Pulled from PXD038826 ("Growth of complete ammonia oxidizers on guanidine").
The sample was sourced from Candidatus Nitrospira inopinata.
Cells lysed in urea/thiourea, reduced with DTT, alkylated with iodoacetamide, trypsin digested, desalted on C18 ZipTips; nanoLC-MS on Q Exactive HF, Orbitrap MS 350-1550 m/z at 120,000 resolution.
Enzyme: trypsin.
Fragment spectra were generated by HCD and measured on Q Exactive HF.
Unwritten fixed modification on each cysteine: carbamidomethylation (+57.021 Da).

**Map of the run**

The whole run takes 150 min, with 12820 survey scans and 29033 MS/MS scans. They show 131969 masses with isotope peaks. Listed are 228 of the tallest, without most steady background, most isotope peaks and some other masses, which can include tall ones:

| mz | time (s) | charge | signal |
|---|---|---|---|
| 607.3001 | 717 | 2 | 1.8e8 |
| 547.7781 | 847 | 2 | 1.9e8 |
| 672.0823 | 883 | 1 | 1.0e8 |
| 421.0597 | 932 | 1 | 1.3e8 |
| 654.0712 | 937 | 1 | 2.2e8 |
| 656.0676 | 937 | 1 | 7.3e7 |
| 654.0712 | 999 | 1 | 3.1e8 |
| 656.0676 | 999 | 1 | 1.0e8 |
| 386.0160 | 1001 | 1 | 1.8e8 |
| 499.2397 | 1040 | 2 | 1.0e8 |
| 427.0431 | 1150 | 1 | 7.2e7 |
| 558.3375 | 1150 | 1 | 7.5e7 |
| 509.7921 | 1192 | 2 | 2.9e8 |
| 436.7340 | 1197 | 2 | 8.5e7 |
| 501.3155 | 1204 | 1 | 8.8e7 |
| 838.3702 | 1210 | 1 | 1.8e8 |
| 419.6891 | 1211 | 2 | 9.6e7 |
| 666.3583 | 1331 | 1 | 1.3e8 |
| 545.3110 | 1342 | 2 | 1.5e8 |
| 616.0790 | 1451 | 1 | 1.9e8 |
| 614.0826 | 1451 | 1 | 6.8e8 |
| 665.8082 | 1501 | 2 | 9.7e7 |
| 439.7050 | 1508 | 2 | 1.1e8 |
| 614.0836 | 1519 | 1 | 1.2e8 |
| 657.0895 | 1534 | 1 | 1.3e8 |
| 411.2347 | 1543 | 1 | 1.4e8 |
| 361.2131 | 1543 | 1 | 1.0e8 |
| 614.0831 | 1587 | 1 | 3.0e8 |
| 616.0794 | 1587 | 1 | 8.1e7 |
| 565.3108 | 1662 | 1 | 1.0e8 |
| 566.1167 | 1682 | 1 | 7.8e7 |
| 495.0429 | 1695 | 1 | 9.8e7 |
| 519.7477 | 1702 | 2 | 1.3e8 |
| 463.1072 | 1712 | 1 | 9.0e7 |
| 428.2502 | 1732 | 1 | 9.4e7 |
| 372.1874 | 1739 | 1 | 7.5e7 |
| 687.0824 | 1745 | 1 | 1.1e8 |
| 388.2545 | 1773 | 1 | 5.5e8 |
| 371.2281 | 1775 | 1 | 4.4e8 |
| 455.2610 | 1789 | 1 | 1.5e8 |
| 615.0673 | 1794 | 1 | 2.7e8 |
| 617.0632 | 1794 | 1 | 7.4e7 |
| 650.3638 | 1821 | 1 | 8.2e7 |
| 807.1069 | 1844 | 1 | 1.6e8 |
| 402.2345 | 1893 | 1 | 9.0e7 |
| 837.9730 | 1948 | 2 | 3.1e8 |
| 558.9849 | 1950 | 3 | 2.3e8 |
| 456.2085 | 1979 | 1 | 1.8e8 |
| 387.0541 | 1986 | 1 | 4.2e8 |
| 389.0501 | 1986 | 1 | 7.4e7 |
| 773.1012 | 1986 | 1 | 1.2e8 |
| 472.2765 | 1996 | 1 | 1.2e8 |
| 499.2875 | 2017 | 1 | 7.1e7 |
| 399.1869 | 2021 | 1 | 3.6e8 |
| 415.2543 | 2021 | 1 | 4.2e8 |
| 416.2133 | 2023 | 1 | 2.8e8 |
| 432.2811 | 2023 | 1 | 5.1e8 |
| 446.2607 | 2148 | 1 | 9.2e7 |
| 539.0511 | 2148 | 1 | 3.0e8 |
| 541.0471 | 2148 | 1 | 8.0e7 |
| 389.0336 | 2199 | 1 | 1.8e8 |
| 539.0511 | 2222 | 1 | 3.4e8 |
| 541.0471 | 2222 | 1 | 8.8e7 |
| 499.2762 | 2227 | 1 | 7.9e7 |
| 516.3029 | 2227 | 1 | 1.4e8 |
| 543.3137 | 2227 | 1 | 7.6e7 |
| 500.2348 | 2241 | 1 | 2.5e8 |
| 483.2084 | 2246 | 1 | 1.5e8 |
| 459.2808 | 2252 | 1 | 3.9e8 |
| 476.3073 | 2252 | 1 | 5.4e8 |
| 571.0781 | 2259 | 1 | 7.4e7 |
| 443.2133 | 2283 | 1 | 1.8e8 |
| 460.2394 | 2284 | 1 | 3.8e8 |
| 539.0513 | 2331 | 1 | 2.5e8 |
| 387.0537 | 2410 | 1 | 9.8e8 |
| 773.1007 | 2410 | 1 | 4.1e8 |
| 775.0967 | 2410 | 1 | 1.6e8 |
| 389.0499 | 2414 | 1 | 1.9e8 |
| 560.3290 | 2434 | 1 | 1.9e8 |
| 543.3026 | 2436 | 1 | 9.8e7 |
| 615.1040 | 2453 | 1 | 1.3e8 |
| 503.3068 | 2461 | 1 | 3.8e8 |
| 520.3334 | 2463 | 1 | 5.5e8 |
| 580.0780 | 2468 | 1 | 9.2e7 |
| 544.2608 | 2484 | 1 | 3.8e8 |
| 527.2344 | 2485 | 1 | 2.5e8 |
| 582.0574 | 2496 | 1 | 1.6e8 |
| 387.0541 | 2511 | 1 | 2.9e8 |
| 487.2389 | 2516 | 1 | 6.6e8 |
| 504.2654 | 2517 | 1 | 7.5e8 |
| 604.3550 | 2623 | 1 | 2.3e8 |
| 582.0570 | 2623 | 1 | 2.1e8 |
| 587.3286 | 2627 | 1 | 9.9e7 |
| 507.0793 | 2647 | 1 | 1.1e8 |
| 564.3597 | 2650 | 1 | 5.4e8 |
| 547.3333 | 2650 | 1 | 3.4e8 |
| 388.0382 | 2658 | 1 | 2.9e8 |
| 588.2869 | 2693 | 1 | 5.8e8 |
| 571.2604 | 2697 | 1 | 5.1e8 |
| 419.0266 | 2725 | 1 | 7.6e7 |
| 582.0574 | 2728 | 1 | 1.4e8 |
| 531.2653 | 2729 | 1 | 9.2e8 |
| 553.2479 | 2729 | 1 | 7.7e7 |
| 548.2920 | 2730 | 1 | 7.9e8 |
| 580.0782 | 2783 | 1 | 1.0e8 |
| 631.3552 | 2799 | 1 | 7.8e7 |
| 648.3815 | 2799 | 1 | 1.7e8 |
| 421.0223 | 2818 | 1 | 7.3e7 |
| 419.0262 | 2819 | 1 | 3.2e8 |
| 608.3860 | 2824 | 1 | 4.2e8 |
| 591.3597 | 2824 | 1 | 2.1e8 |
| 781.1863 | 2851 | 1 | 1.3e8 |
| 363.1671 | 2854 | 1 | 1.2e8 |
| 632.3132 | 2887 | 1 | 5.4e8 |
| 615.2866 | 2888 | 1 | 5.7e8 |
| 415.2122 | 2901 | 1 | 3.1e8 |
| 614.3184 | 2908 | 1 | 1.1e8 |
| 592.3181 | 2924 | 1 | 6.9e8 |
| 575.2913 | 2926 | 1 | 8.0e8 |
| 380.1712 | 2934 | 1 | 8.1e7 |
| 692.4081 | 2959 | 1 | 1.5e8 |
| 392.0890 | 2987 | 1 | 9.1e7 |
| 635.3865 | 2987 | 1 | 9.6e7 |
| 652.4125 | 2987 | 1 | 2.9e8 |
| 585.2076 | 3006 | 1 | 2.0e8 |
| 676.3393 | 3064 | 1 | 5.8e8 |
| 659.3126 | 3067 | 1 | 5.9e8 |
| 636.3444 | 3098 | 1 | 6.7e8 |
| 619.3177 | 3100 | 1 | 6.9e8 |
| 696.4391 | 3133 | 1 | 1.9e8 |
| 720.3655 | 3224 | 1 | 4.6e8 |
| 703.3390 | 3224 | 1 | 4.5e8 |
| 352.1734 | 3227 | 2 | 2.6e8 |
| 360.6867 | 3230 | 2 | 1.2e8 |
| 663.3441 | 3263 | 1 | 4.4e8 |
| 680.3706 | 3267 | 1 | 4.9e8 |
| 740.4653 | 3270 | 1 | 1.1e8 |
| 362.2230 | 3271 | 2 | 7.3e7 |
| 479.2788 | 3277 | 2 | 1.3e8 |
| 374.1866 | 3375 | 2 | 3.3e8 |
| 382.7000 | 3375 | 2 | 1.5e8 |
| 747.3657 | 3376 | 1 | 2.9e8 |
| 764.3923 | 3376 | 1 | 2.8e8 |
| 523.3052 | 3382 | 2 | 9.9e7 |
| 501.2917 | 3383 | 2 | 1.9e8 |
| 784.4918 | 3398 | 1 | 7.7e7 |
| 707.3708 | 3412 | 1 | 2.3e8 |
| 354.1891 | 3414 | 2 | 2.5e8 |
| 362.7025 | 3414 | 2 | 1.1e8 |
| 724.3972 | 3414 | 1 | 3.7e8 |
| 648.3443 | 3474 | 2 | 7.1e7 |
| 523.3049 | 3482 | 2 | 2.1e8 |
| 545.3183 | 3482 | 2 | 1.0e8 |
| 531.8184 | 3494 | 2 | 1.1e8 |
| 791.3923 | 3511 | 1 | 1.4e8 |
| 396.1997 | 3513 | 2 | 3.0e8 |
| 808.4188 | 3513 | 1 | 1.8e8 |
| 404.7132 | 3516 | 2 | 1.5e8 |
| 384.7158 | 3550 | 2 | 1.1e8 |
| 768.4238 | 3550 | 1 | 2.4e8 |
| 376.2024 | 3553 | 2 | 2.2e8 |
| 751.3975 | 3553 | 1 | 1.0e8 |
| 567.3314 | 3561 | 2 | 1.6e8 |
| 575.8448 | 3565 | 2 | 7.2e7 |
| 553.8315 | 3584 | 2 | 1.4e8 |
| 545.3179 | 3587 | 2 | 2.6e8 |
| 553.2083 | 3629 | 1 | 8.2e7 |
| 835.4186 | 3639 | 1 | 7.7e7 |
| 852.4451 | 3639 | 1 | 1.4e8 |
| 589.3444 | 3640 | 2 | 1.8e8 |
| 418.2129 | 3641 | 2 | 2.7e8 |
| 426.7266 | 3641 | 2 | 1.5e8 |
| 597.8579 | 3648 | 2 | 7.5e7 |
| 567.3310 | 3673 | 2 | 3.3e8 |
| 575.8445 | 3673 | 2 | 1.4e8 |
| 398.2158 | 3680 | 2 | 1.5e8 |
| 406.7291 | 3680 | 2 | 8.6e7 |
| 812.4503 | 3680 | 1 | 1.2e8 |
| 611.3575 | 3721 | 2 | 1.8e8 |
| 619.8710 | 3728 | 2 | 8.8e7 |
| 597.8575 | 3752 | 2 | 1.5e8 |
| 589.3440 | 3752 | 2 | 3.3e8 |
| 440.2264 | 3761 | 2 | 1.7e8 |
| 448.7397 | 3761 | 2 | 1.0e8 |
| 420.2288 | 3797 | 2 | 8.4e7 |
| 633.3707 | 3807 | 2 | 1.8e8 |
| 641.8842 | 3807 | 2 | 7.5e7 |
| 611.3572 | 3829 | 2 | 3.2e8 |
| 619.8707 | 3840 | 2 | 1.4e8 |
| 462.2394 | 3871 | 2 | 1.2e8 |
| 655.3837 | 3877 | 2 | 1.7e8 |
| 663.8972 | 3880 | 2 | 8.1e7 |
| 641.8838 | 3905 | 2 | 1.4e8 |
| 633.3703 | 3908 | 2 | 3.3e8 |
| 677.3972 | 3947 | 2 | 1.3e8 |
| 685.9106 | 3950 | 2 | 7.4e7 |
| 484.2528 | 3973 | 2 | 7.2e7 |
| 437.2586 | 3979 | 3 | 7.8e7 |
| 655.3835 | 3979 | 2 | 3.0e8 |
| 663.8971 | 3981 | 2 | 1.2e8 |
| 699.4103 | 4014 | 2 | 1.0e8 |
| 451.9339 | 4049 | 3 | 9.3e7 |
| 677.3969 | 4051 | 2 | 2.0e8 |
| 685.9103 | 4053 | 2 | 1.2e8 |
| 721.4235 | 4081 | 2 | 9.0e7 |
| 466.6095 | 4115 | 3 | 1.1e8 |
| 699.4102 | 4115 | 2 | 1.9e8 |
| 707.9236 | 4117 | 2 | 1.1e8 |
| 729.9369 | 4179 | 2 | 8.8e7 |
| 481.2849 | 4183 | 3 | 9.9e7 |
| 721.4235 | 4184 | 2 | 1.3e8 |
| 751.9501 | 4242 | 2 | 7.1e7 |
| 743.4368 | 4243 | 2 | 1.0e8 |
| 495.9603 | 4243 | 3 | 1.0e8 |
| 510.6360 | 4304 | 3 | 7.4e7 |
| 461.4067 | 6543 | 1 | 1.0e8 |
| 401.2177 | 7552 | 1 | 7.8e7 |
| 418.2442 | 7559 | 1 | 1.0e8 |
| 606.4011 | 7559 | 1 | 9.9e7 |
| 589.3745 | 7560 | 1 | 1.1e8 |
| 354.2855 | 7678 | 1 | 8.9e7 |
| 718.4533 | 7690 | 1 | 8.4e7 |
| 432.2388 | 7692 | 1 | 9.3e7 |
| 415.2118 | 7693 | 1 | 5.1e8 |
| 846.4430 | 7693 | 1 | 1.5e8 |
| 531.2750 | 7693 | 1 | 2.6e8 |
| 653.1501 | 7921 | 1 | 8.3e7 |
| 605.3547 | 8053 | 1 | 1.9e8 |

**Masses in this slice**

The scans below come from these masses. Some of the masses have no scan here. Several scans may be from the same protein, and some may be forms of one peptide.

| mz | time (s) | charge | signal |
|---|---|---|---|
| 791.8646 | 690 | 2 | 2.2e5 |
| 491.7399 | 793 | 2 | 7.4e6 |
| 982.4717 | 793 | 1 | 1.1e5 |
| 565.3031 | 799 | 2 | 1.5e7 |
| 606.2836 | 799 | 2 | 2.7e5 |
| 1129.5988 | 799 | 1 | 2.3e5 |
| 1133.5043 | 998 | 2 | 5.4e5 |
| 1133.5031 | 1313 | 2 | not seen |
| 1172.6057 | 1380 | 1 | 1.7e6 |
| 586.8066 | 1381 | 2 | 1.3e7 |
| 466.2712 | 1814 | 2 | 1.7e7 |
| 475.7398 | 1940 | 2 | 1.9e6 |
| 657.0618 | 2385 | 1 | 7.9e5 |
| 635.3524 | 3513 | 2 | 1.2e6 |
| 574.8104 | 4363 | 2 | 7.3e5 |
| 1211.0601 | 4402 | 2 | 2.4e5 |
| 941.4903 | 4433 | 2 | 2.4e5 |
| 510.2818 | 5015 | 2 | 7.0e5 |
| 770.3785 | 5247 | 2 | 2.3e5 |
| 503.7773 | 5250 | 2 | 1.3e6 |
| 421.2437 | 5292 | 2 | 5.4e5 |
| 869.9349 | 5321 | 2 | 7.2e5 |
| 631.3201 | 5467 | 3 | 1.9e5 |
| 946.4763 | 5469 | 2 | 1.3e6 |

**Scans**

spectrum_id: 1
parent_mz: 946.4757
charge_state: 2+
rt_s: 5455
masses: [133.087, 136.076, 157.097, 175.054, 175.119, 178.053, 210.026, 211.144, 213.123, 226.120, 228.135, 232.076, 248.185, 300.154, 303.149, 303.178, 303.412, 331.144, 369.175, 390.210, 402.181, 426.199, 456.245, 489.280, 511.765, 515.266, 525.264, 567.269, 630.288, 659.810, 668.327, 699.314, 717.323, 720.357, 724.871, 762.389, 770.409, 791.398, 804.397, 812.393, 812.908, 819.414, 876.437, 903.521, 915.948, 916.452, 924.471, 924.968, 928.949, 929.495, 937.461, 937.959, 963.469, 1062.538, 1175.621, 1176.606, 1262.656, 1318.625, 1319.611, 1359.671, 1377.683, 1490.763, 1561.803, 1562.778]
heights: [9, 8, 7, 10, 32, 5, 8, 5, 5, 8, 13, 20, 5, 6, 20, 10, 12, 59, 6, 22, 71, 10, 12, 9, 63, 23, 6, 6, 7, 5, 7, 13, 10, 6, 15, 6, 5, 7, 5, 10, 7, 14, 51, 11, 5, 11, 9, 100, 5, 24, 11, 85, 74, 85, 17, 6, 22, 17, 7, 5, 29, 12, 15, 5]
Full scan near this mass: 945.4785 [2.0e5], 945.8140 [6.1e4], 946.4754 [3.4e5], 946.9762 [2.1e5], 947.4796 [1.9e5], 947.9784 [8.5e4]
First choice: [Carbamyl]-MGVALDSIVSGGCIVSGAR, probability 90%
Peak assignments:
y11 1062.538
precursor-NH3^2+ 937.959
y10 963.469
b4 402.181
b3 331.144
y9 876.437
y1 175.119
y14 1377.683
b5 515.266
y13 1262.656
y4 390.210
b2 232.076
a3 303.149
y12 1175.621
y16 1561.803
y8 819.414
b7-H2O 699.314
internal GVA 228.135
y15 1490.763
precursor-H2O^2+ 937.461
y3 303.178
b8-H2O 812.393
b1 175.054
b7 717.323
y5 489.280
internal GV 157.097
b6 630.288
y7 762.389
internal ALD 300.154
y14-H2O 1359.671

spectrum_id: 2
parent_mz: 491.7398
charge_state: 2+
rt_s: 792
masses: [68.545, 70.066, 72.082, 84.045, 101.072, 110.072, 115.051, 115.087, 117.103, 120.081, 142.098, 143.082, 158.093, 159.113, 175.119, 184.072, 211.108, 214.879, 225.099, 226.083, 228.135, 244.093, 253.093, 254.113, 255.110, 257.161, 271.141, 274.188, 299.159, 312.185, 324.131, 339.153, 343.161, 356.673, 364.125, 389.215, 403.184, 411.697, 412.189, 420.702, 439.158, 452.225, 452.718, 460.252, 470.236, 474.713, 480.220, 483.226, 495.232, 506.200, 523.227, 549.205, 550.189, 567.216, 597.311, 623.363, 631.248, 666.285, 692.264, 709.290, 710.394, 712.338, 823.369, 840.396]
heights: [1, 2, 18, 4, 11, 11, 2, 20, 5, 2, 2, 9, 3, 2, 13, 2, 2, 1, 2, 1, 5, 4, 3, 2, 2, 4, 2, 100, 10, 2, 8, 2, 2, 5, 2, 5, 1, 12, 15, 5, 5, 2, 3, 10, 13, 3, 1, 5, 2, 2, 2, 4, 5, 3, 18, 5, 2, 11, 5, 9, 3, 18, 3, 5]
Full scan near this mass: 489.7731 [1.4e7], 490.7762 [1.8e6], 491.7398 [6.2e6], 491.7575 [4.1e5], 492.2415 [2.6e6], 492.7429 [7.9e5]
First choice: [Carbamyl]-VQDHADVR, probability 85%; other, probability 15%
Peak assignments:
y2 274.188
a1 115.087
y5 597.311
immonium V 72.082
y6 712.338
y7-NH3^2+ 412.189
y1 175.119
y7-H2O^2+ 411.697
immonium Q 101.072
immonium H 110.072
y4 460.252
y5^2+ 299.159
b1 143.082
b6 709.290
internal DHA 324.131
y7^2+ 420.702
y3 389.215
y7 840.396
y6^2+ 356.673
internal DHAD 439.158
b6-NH3 692.264
precursor-NH3^2+ 483.226
internal QD 244.093
immonium Q-NH3 84.045
y2-NH3 257.161
internal DH 253.093
y1-NH3 158.093
y7-NH3 823.369
internal DH-CO 225.099
b4 523.227
b2-NH3 254.113
b2 271.141
b4-NH3 506.200
a4 495.232

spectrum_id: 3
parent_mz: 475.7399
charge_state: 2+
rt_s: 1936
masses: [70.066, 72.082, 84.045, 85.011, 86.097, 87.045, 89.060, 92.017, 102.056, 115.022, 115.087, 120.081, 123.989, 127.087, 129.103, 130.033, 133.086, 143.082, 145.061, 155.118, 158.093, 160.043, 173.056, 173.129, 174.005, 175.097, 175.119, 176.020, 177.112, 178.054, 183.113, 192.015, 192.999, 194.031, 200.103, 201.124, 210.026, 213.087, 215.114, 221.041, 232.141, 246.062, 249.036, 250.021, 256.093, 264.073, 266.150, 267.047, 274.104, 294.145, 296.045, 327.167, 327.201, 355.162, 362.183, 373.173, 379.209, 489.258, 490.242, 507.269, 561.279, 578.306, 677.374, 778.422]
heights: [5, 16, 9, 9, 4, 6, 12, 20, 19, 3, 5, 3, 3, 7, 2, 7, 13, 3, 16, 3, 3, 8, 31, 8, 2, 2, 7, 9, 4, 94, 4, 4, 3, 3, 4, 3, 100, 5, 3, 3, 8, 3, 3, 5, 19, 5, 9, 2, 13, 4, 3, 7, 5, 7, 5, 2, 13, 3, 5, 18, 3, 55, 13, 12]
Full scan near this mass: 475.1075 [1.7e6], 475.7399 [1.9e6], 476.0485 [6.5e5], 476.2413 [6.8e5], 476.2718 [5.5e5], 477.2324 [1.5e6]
First choice: [Carbamyl]-ETVAQFGR, probability 90%
Peak assignments:
y5 578.306
b1 173.056
immonium E 102.056
b2-H2O 256.093
y4 507.269
immonium V 72.082
a1 145.061
y3 379.209
y6 677.374
b2 274.104
y7 778.422
immonium E-H2O 84.045
y2 232.141
b3-H2O 355.162
y1 175.119
y3-NH3 362.183
y4-NH3 490.242
y2-NH3 215.114
y1-NH3 158.093
y5-NH3 561.279
immonium F 120.081
y4-H2O 489.258
b3 373.173

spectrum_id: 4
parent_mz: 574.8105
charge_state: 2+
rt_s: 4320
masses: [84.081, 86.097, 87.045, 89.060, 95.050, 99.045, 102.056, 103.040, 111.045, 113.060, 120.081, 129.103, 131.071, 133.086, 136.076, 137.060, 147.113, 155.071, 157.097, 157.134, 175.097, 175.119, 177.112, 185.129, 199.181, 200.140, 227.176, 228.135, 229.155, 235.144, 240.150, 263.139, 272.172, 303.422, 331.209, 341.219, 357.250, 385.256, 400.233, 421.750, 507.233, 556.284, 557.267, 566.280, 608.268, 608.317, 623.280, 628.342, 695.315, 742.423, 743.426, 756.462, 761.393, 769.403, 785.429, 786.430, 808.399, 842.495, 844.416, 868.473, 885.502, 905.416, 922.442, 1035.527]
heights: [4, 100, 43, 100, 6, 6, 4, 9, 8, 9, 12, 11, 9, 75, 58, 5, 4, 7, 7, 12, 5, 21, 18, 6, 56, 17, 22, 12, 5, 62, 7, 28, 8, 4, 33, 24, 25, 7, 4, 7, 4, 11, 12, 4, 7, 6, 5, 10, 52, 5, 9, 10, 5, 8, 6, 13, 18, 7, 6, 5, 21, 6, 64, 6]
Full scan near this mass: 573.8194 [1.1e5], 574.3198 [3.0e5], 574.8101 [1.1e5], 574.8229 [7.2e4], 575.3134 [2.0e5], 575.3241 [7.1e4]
First choice: IINISTCATR, probability 99%
Peak assignments:
immonium L/I 86.097
y8 922.442
a2 199.181
y6 695.315
b3 341.219
b2 227.176
y1 175.119
y7 808.399
y8-NH3 905.416
y9 1035.527
y4 507.233

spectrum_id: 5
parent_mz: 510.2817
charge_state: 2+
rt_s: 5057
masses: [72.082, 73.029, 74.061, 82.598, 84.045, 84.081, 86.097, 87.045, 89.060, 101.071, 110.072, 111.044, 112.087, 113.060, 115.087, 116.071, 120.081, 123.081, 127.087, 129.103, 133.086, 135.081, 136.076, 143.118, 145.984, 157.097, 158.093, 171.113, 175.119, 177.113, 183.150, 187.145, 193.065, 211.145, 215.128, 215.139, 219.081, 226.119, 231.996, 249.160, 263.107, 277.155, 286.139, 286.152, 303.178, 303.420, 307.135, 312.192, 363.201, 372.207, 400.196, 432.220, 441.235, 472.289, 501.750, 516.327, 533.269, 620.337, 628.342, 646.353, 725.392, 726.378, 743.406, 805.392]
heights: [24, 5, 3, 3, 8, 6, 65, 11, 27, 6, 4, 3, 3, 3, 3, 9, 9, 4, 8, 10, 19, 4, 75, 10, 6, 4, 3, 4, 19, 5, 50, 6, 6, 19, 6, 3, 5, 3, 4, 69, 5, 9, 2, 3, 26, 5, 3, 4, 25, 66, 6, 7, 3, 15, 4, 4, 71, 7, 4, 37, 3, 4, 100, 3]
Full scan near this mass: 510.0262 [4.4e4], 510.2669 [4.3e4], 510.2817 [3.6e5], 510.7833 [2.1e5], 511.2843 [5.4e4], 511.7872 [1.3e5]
First choice: LYPLTEQR, probability 99%
Peak assignments:
y6 743.406
immonium Y 136.076
y4 533.269
a2 249.160
y6^2+ 372.207
immonium L/I 86.097
internal PL-CO 183.150
y5 646.353
y2 303.178
y6-H2O^2+ 363.201
internal PL 211.145
y1 175.119
b2 277.155
immonium E-H2O 84.045
y3 432.220
internal LT-CO 187.145
immonium Q 101.071
y6-NH3 726.378
internal PLT 312.192
y5-H2O 628.342
internal PLTE 441.235
y1-NH3 158.093
y2-NH3 286.152
immonium R-NH3 112.087
y6-H2O 725.392
internal LT 215.139
immonium T 74.061

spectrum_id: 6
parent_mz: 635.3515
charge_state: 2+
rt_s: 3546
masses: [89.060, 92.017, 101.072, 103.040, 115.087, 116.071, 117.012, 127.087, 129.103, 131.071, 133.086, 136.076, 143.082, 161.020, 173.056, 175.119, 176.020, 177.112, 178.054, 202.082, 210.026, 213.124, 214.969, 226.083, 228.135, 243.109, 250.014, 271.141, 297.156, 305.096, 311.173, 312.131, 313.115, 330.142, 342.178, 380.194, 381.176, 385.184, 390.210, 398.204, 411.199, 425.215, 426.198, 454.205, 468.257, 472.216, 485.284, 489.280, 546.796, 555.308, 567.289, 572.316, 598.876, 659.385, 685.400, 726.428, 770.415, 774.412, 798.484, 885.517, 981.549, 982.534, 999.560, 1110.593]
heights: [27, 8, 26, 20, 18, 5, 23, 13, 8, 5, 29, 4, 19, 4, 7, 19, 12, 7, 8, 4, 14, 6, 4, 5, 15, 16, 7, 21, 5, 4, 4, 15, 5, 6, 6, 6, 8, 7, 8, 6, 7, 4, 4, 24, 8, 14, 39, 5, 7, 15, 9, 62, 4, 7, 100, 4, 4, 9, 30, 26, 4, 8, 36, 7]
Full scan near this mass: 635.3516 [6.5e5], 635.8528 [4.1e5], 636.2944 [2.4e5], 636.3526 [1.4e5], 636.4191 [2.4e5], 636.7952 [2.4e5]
First choice: [Carbamyl]-VQNSILSPNVR, probability 90%
Peak assignments:
y6 685.400
y5 572.316
y4 485.284
y9 999.560
y7 798.484
immonium Q 101.072
y8 885.517
b4-H2O 454.205
b2 271.141
b1 143.082
y1 175.119
a1 115.087
internal QN 243.109
y10-H2O^2+ 555.308
internal QNS-H2O 312.131
b4 472.216
b5-H2O 567.289
y4-NH3 468.257
y9-NH3 982.534
b3 385.184
y10-NH3 1110.593
internal SPNV 398.204
internal QNS 330.142
internal NS 202.082
internal PNV 311.173
y9-H2O 981.549

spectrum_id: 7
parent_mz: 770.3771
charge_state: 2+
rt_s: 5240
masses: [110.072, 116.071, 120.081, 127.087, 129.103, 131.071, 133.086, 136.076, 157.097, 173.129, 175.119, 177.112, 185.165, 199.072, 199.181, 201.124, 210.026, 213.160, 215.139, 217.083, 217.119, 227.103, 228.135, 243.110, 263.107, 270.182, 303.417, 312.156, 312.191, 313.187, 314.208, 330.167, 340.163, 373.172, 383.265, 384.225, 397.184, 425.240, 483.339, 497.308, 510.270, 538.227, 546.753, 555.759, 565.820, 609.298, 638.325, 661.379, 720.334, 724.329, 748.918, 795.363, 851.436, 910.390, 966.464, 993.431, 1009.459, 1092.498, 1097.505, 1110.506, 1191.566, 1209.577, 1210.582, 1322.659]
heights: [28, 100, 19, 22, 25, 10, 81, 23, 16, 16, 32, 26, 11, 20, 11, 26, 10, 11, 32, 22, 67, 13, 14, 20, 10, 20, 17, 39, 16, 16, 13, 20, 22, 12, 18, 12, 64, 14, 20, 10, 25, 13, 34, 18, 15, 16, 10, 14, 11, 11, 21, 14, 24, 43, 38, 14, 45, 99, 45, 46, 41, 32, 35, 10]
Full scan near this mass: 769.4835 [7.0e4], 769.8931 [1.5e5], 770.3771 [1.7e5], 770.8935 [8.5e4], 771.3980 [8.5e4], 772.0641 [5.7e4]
First choice: ESILMDNVQIGPHS, probability 99%
Peak assignments:
y4 397.184
y10 1097.505
b3-H2O 312.156
y9 966.464
y11 1210.582
immonium H 110.072
y5 510.270
y8 851.436
b2 217.083
y3 340.163
b3 330.167
b2-H2O 199.072
y2 243.110
b4-H2O 425.240
internal SIL 314.208
y6 638.325

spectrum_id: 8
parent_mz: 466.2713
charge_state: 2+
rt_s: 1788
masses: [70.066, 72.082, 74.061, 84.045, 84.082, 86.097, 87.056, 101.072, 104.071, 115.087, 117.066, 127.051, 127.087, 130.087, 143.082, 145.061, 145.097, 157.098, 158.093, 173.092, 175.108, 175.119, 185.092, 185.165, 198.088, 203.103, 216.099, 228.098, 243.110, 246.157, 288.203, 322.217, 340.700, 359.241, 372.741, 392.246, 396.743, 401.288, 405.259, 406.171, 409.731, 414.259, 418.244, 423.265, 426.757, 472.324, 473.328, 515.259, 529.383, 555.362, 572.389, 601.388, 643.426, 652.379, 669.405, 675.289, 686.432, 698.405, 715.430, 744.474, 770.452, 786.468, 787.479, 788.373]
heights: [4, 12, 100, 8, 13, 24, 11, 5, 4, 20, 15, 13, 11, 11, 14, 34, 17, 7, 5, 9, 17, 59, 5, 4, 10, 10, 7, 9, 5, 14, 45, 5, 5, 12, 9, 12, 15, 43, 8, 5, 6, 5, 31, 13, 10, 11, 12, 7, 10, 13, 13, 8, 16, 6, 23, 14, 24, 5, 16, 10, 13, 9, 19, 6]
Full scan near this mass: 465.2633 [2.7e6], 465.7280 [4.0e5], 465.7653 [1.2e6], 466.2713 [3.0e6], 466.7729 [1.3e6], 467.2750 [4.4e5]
First choice: SGTERLLR, probability 75%; other, probability 25%
Peak assignments:
immonium T 74.061
y1 175.119
y2 288.203
y3 401.288
b2 145.061
immonium L/I 86.097
y5 686.432
y5-NH3 669.405
y6 787.479
a2 117.066
y6-NH3 770.452
b2-H2O 127.051
b3-H2O 228.098
immonium E-H2O 84.045
y1-NH3 158.093

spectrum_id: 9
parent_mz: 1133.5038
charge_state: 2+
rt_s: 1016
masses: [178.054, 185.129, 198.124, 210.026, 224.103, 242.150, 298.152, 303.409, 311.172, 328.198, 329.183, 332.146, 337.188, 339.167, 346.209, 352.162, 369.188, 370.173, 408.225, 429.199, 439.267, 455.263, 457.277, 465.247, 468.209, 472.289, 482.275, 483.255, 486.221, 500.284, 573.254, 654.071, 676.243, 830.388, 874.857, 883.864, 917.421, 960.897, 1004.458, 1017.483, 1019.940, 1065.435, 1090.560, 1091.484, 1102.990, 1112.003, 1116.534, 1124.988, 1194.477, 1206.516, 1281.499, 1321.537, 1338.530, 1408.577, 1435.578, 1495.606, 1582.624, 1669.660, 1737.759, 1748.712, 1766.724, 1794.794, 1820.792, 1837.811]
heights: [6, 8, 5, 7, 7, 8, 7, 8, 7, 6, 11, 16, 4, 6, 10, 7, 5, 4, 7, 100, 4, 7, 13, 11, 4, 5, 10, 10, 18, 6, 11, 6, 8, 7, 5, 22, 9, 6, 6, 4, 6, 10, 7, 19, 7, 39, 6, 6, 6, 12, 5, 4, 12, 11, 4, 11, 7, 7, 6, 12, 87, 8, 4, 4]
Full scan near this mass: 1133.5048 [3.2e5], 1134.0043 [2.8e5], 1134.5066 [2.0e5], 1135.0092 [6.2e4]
First choice: LAGSK[Carbamyl]PSSSSDDSSSKESGPPSE, probability 90%
Peak assignments:
y4 429.199
y18 1766.724
y18^2+ 883.864
y11 1091.484
y5 486.221
y3 332.146
y18-H2O 1748.712
y12 1206.516
y15 1495.606
y14 1408.577
y6 573.254
b4 329.183
b5-NH3 483.255
b5-H2O 482.275
y9 917.421
b3 242.150
b2 185.129
y8 830.388
y16 1582.624
y17 1669.660
b4-H2O 311.172
y10 1004.458
precursor-NH3^2+ 1124.988
b5 500.284
internal SGPP 339.167
y19-NH3^2+ 960.897
a5 472.289
y18-H2O^2+ 874.857
y13 1321.537
b19 1837.811
b19-NH3 1820.792
y5-H2O 468.209

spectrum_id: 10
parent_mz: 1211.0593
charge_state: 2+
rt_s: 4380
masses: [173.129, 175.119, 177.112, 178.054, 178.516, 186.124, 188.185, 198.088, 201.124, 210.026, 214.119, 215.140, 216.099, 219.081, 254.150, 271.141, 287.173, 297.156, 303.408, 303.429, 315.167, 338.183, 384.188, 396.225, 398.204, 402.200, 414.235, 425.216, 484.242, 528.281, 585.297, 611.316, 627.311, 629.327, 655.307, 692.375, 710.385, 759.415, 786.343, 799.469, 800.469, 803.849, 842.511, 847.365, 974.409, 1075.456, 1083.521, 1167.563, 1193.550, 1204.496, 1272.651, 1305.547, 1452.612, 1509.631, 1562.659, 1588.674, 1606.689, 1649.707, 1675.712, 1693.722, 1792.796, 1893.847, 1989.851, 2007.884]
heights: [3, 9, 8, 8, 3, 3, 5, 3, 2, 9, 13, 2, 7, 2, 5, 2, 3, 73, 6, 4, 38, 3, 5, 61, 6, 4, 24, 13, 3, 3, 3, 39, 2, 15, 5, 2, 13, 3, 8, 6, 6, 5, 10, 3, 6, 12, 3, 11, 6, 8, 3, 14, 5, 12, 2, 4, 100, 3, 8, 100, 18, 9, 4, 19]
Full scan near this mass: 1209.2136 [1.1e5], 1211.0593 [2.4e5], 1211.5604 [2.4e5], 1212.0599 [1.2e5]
First choice: [Carbamyl]-GITVNTVSPGFTETGMMTESYR, probability 90%
Peak assignments:
y15 1693.722
y14 1606.689
b3-H2O 297.156
b4-H2O 396.225
b6-H2O 611.316
b3 315.167
b4 414.235
y18 2007.884
y16 1792.796
b6 629.327
y11 1305.547
b7-H2O 710.385
b2 214.119
y3 425.216
y13 1509.631
y9 1075.456
y17 1893.847
y1 175.119
y6 786.343
y15-H2O 1675.712
y10 1204.496
internal NT 216.099
y8 974.409
y5 655.307
y14^2+ 803.849
y12 1452.612
internal NTVS 402.200
y14-H2O 1588.674
a2 186.124
b5 528.281
y2 338.183
internal TV-CO 173.129
internal NT-H2O 198.088
a3 287.173
y15^2+ 847.365
internal IT 215.140
internal TV 201.124

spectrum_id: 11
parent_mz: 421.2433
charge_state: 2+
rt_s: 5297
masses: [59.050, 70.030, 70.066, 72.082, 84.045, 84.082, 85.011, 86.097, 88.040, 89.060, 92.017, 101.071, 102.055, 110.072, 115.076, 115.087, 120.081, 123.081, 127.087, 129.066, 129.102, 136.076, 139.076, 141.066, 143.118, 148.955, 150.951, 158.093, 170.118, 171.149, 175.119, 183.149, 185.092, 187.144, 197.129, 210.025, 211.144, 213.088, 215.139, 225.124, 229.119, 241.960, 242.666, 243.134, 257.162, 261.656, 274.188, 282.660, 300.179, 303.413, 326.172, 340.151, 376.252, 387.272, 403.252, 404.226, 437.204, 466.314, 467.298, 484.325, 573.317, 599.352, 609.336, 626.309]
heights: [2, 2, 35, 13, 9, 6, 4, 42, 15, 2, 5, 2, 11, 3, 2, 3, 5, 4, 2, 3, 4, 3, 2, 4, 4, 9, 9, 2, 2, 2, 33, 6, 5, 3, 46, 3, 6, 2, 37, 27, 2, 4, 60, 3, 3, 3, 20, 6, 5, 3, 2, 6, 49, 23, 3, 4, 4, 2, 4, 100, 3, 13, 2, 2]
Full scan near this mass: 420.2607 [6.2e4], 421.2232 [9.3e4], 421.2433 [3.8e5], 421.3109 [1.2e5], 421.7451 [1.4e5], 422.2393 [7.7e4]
First choice: ELDPLVR, probability 98%
Peak assignments:
y4 484.325
y4^2+ 242.666
immonium L/I 86.097
a2 215.139
immonium P 70.066
y1 175.119
b2-H2O 225.124
y3 387.272
y2 274.188
immonium D 88.040
immonium V 72.082
y5 599.352
a1 102.055
immonium E-H2O 84.045
internal PL-CO 183.149
b3-H2O 340.151
internal PL 211.144
internal DP-CO 185.092
y5^2+ 300.179
b4-H2O 437.204
y4-NH3 467.298
y2-NH3 257.162
b2 243.134
y1-NH3 158.093
internal DP 213.088
internal LDP 326.172
internal LD 229.119
y4-H2O 466.314

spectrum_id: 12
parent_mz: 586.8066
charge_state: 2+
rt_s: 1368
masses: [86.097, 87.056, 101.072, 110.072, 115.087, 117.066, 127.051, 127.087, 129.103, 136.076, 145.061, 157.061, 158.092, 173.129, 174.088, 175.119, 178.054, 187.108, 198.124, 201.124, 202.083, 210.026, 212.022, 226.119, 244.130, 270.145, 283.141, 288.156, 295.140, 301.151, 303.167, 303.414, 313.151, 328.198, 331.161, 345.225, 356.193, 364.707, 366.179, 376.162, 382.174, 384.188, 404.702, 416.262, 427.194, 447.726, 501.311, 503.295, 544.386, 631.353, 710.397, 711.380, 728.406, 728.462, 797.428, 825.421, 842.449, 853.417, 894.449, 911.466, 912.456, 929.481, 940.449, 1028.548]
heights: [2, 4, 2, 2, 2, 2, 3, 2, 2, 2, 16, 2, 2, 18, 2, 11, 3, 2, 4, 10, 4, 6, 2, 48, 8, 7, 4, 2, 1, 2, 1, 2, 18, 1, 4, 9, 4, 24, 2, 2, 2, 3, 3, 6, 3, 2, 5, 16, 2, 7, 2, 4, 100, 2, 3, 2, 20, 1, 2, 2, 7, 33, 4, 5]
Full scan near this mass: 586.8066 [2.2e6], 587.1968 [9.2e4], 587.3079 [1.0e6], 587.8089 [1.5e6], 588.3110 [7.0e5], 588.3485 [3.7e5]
First choice: [Carbamyl]-TVSNPQSAGLR, probability 90%
Peak assignments:
y7 728.406
b2-H2O 226.119
y9 929.481
y7^2+ 364.707
y8 842.449
b3-H2O 313.151
b1 145.061
y5 503.295
y1 175.119
y3 345.225
b2 244.130
y6 631.353
y9-NH3 912.456
y4 416.262
y10 1028.548
b3 331.161
y7-NH3^2+ 356.193
internal VSN-H2O 283.141
internal SN 202.083
y7-NH3 711.380
immonium N 87.056
internal PQSA 384.188
b4-H2O 427.194
internal VS 187.108
a1 117.066
y7-H2O 710.397
internal VSN 301.151
y8-NH3 825.421
immonium Q 101.072
y1-NH3 158.092
y9-H2O 911.466
immonium L/I 86.097
internal SN-CO 174.088
a3 303.167
y3-NH3 328.198

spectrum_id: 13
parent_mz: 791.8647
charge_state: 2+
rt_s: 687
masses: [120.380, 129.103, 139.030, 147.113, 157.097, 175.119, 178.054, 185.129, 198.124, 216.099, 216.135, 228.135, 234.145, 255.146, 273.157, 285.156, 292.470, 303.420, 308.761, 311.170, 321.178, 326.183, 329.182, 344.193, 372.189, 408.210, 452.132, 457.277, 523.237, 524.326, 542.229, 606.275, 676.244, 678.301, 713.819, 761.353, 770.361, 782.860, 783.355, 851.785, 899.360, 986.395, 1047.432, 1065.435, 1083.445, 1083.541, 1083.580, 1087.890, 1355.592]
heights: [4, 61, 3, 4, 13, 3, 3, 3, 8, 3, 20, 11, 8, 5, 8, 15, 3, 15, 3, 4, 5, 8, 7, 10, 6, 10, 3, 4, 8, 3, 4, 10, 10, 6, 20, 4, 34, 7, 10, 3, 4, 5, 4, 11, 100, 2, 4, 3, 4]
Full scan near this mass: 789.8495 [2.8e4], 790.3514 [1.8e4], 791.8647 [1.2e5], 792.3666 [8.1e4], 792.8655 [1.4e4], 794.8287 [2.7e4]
Relative to scan 9, this peptide measures about 683.28 Da lighter. Moved by the same mass: scan 9's y8 to 147.113 (y1 here), y9 to 234.145 (y2 here), y10 to 321.178 (y3 here), y11 to 408.210 (y4 here), y12 to 523.237 (y5 here).
First choice: [Carbamyl]-LAGSKPSSSSDDSSSK, probability 90%
Peak assignments:
y11 1083.445
a1 129.103
y2-H2O 216.135
y15^2+ 713.819
b3 285.156
b1 157.097
b2 228.135
y11-H2O 1065.435
a4 344.193
precursor-NH3^2+ 783.355
y12^2+ 606.275
y4 408.210
y5 523.237
y2 234.145
internal GSK 273.157
precursor-H2O^2+ 782.860
y14^2+ 678.301
b4 372.189
y3 321.178
y10 986.395
internal GSK-H2O 255.146
y11^2+ 542.229
y14 1355.592
y9 899.360
y1 147.113
internal AGS 216.099

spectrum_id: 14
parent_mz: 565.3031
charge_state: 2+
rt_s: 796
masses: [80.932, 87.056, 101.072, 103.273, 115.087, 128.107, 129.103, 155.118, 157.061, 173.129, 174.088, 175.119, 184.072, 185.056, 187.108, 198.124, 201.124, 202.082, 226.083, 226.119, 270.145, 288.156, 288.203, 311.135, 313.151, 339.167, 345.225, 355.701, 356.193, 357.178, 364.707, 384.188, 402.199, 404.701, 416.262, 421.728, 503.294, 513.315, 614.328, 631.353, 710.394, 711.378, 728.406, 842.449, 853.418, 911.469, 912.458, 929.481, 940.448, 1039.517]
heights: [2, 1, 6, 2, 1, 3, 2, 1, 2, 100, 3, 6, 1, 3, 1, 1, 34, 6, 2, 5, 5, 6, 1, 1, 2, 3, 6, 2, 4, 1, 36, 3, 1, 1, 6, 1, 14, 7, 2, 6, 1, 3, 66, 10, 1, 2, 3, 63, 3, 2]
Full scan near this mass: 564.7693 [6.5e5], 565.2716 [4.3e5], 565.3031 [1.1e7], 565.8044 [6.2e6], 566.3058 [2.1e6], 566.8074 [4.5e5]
Compared with scan 12, the neutral mass is about 43.01 Da lighter. Recurring here: that scan's y3, y4, y5, y6, y7, y7^2+, y8 and y9. Moved by the same mass: scan 12's b2 to 201.124, b3 to 288.156.
First choice: TVSNPQSAGLR, probability 99%
Peak assignments:
a2 173.129
y7 728.406
y9 929.481
y7^2+ 364.707
b2 201.124
y5 503.294
y8 842.449
internal SN 202.082
y6 631.353
y4 416.262
immonium Q 101.072
b3 288.156
y3 345.225
y1 175.119
internal PQ 226.119
b3-H2O 270.145
y7-NH3^2+ 356.193
b4-H2O 384.188
y7-NH3 711.378
y9-NH3 912.458
internal SN-CO 174.088
y9-H2O 911.469
internal PQS 313.151
y7-H2O^2+ 355.701
y6-NH3 614.328
y8^2+ 421.728
y2 288.203
immonium N 87.056
y7-H2O 710.394
internal VS 187.108
b4 402.199
internal PQ-CO 198.124
internal SN-H2O 184.072

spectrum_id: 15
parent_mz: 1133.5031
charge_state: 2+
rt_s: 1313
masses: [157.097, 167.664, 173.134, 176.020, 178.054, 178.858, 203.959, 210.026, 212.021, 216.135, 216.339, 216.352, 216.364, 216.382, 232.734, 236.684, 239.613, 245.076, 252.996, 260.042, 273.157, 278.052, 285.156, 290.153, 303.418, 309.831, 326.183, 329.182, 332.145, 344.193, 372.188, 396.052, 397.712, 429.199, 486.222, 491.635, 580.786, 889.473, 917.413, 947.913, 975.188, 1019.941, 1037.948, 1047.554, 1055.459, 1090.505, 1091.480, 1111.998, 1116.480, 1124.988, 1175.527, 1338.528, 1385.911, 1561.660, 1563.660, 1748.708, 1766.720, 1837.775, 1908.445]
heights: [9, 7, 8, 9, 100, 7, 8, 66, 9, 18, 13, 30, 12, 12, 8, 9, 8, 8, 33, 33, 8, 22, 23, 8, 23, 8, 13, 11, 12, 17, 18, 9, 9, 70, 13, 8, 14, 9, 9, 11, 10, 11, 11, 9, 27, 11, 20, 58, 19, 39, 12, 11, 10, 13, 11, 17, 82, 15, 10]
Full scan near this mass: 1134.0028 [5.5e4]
First choice: [Carbamyl]-LAGSKPSSSSDDSSSKESGPPSE, probability 40%; other, probability 60%
Peak assignments:
y18 1766.720
y4 429.199
precursor-NH3^2+ 1124.988
y22^2+ 1055.459
b3 285.156
y11 1091.480
b4 372.188
a4 344.193
y18-H2O 1748.708
y5 486.222
b12 1175.527
y3 332.145
y19^2+ 947.913
y21^2+ 1019.941
y9 917.413
b1 157.097
internal GSK 273.157

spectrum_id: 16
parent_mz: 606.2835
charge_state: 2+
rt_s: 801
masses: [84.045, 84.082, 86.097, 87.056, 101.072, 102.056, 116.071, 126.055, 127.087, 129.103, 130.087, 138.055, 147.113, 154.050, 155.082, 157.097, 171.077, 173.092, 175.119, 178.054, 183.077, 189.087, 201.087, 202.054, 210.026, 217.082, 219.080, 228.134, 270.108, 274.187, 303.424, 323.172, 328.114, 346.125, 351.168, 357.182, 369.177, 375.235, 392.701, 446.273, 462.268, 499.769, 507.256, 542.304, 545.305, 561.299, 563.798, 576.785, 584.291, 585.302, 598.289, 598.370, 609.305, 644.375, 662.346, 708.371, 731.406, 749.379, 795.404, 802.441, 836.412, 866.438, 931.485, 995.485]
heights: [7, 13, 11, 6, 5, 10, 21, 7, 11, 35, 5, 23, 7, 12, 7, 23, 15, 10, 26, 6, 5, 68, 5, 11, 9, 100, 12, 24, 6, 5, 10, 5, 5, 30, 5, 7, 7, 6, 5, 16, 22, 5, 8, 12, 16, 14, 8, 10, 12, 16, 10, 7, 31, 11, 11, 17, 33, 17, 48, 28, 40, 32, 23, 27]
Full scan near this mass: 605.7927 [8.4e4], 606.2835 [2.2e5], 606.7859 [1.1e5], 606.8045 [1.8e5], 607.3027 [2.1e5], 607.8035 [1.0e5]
First choice: SEEASVM[Oxidation]STVR, probability 99%
Peak assignments:
b2 217.082
a2 189.087
y7 795.404
y7-CH4SO 731.406
y8 866.438
y5 609.305
b3 346.125
y8-CH4SO 802.441
y9 995.485
y1 175.119
y9-CH4SO 931.485
y4 462.268
y6 708.371
y5-CH4SO 545.305
y6-CH4SO 644.375
immonium E 102.056
immonium E-H2O 84.045
y3 375.235
y2 274.187
b3-H2O 328.114

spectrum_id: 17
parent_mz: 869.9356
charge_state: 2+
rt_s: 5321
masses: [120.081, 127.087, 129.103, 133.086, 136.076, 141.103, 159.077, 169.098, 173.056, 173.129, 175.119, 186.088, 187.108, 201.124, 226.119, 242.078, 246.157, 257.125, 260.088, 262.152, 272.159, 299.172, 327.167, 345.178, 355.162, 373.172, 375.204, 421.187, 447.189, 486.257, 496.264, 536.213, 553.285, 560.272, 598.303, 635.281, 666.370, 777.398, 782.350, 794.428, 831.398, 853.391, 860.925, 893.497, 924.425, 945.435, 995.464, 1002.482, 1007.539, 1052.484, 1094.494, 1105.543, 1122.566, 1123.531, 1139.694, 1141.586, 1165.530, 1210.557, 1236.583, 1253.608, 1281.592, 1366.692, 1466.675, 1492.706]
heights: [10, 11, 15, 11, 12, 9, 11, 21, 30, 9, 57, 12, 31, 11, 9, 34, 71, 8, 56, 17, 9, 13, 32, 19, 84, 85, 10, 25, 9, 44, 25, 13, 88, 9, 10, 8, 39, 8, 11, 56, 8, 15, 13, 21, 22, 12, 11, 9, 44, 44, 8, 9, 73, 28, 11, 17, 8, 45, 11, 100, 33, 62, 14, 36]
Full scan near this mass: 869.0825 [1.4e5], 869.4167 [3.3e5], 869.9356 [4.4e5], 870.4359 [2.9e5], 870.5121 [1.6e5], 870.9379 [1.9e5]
First choice: [Carbamyl]-ESILMDNVQIGPHSR, probability 90%
Peak assignments:
y11 1253.608
y5 553.285
b3 373.172
b3-H2O 355.162
y10 1122.566
y12 1366.692
y1 175.119
b2 260.088
y7 794.428
b4 486.257
y9 1007.539
y6 666.370
b2-H2O 242.078
b1 173.056
y4 496.264
y8 893.497
a3 345.178
y2 262.152
precursor-H2O^2+ 860.925
internal QIG 299.172
b8 945.435
internal SI 201.124
y11-NH3 1236.583
internal SI-CO 173.129
y10-NH3 1105.543
y7-NH3 777.398

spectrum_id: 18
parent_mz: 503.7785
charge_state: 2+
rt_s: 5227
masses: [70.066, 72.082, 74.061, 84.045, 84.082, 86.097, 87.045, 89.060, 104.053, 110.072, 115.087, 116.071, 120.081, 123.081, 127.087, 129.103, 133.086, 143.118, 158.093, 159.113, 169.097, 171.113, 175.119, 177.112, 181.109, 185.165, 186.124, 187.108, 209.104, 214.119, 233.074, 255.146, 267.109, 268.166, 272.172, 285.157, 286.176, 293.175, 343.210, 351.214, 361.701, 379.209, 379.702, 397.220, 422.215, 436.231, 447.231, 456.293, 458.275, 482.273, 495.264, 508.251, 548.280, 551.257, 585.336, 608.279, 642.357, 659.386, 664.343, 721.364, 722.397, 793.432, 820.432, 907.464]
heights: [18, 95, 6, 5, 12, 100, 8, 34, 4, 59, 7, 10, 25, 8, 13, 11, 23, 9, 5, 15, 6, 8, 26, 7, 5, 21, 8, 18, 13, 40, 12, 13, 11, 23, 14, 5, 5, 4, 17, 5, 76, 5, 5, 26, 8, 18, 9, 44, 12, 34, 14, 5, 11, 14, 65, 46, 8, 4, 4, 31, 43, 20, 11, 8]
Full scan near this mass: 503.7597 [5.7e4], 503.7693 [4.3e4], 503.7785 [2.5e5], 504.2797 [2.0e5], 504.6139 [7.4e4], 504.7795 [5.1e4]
First choice: [Carbamyl]-GLAHELAPR, probability 85%; other, probability 15%
Peak assignments:
immonium L/I 86.097
y6^2+ 361.701
y5 585.336
immonium H 110.072
y4 456.293
y6 722.397
b2 214.119
y1 175.119
y7^2+ 397.220
y7 793.432
immonium P 70.066
y3 343.210
b5 551.257
y2 272.172
precursor-NH3^2+ 495.264
internal AH 209.104
y2-NH3 255.146
internal HE 267.109
b4 422.215
a2 186.124
internal AP 169.097
b3 285.157
internal AH-CO 181.109
immonium E-H2O 84.045
y1-NH3 158.093
y5^2+ 293.175
b6 664.343

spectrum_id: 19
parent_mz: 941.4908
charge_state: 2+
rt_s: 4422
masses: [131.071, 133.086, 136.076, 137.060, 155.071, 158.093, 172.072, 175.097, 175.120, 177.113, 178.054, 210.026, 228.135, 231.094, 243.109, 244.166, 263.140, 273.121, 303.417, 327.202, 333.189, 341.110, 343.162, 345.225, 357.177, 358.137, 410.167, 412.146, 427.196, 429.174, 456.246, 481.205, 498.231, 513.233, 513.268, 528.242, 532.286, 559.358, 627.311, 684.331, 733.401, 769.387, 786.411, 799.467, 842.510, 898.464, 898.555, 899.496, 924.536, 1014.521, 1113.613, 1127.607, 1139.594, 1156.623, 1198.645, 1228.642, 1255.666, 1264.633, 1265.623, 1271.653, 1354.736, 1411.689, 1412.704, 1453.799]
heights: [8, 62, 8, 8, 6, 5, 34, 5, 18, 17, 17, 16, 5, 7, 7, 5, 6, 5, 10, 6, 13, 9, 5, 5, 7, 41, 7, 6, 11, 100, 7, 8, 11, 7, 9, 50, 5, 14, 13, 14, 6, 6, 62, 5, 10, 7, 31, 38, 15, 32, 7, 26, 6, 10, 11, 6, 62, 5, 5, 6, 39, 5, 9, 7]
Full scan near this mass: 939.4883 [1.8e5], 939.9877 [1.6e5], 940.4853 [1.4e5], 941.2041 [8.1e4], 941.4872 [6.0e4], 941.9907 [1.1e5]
First choice: [Carbamyl]-QADAVVGAIDIPIQDASR, probability 90%
Peak assignments:
b4 429.174
y7 786.411
y12 1255.666
b5 528.242
b3 358.137
y13 1354.736
y8 899.496
b1 172.072
y9 1014.521
y10 1127.607
y1 175.120
b7 684.331
y3 333.189
b6 627.311
y11 1198.645
b3-NH3 341.110
internal IQD 357.177
b2 243.109
y14 1453.799
b4-NH3 412.146
internal AVVG 327.202
y7-NH3 769.387
y1-NH3 158.093
internal VGA 228.135

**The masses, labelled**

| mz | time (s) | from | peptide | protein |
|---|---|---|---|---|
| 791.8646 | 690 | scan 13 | [Carbamyl]-LAGSKPSSSSDDSSSK | Ysc84 actin-binding domain-containing protein (A0A0S4KR67) |
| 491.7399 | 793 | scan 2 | [Carbamyl]-VQDHADVR | glgC |
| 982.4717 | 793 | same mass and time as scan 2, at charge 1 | [Carbamyl]-VQDHADVR | glgC |
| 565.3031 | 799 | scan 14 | TVSNPQSAGLR | Ysc84 actin-binding domain-containing protein (A0A0S4KR67) |
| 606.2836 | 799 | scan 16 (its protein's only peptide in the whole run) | SEEASVM[Oxidation]STVR | Uncharacterized protein (A0A0S4KQX3) (rests on one peptide) |
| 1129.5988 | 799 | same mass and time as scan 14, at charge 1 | TVSNPQSAGLR | Ysc84 actin-binding domain-containing protein (A0A0S4KR67) |
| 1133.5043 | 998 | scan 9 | LAGSK[Carbamyl]PSSSSDDSSSKESGPPSE | Ysc84 actin-binding domain-containing protein (A0A0S4KR67) |
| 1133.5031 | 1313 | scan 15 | [Carbamyl]-LAGSKPSSSSDDSSSKESGPPSE (only a guess) | Ysc84 actin-binding domain-containing protein (A0A0S4KR67), if the peptide is right |
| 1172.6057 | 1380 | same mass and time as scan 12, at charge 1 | [Carbamyl]-TVSNPQSAGLR | Ysc84 actin-binding domain-containing protein (A0A0S4KR67) |
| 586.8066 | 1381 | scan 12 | [Carbamyl]-TVSNPQSAGLR | Ysc84 actin-binding domain-containing protein (A0A0S4KR67) |
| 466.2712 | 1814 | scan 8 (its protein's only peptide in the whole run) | SGTERLLR (uncertain) | pyrG, if the peptide is right (rests on one peptide) |
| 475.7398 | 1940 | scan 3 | [Carbamyl]-ETVAQFGR | Uncharacterized oxidoreductase MexAM1_META1p0182 (A0A0S4KL23) |
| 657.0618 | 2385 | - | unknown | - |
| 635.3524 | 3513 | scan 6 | [Carbamyl]-VQNSILSPNVR | glgC |
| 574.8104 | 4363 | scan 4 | IINISTCATR | Uncharacterized oxidoreductase MexAM1_META1p0182 (A0A0S4KL23) |
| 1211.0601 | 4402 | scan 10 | [Carbamyl]-GITVNTVSPGFTETGMMTESYR | Uncharacterized oxidoreductase MexAM1_META1p0182 (A0A0S4KL23) |
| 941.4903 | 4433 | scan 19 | [Carbamyl]-QADAVVGAIDIPIQDASR | glgC |
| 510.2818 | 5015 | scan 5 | LYPLTEQR | glgC |
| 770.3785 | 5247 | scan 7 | ESILMDNVQIGPHS | glgC |
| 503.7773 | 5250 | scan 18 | [Carbamyl]-GLAHELAPR | Uncharacterized oxidoreductase MexAM1_META1p0182 (A0A0S4KL23) |
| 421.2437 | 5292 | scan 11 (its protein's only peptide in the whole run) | ELDPLVR | Uncharacterized protein (A0A0S4KUH3) (rests on one peptide) |
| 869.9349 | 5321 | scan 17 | [Carbamyl]-ESILMDNVQIGPHSR | glgC |
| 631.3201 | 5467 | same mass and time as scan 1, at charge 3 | [Carbamyl]-MGVALDSIVSGGCIVSGAR | glgC |
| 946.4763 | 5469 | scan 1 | [Carbamyl]-MGVALDSIVSGGCIVSGAR | glgC |

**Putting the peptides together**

- Scans 1, 2, 5, 6, 7, 17 and 19: 7 peptides of Glucose-1-phosphate adenylyltransferase (glgC, A0A0S4KXV4, Candidatus Nitrospira). These scans cover residues 18-25, 144-161 and 308-360 of its 413 residues.
- Scans 3, 4, 10 and 18: 4 peptides of Uncharacterized oxidoreductase MexAM1_META1p0182 (NITINOP_0161, A0A0S4KL23, Candidatus Nitrospira). These scans cover residues 77-84, 136-145 and 167-197 of its 243 residues.
- Scans 9, 12, 13 and 14: 3 peptides of Ysc84 actin-binding domain-containing protein (NITINOP_0833, A0A0S4KR67, Candidatus Nitrospira). These scans cover residues 213-223 and 229-251 of its 251 residues. Scan 15 may belong here too.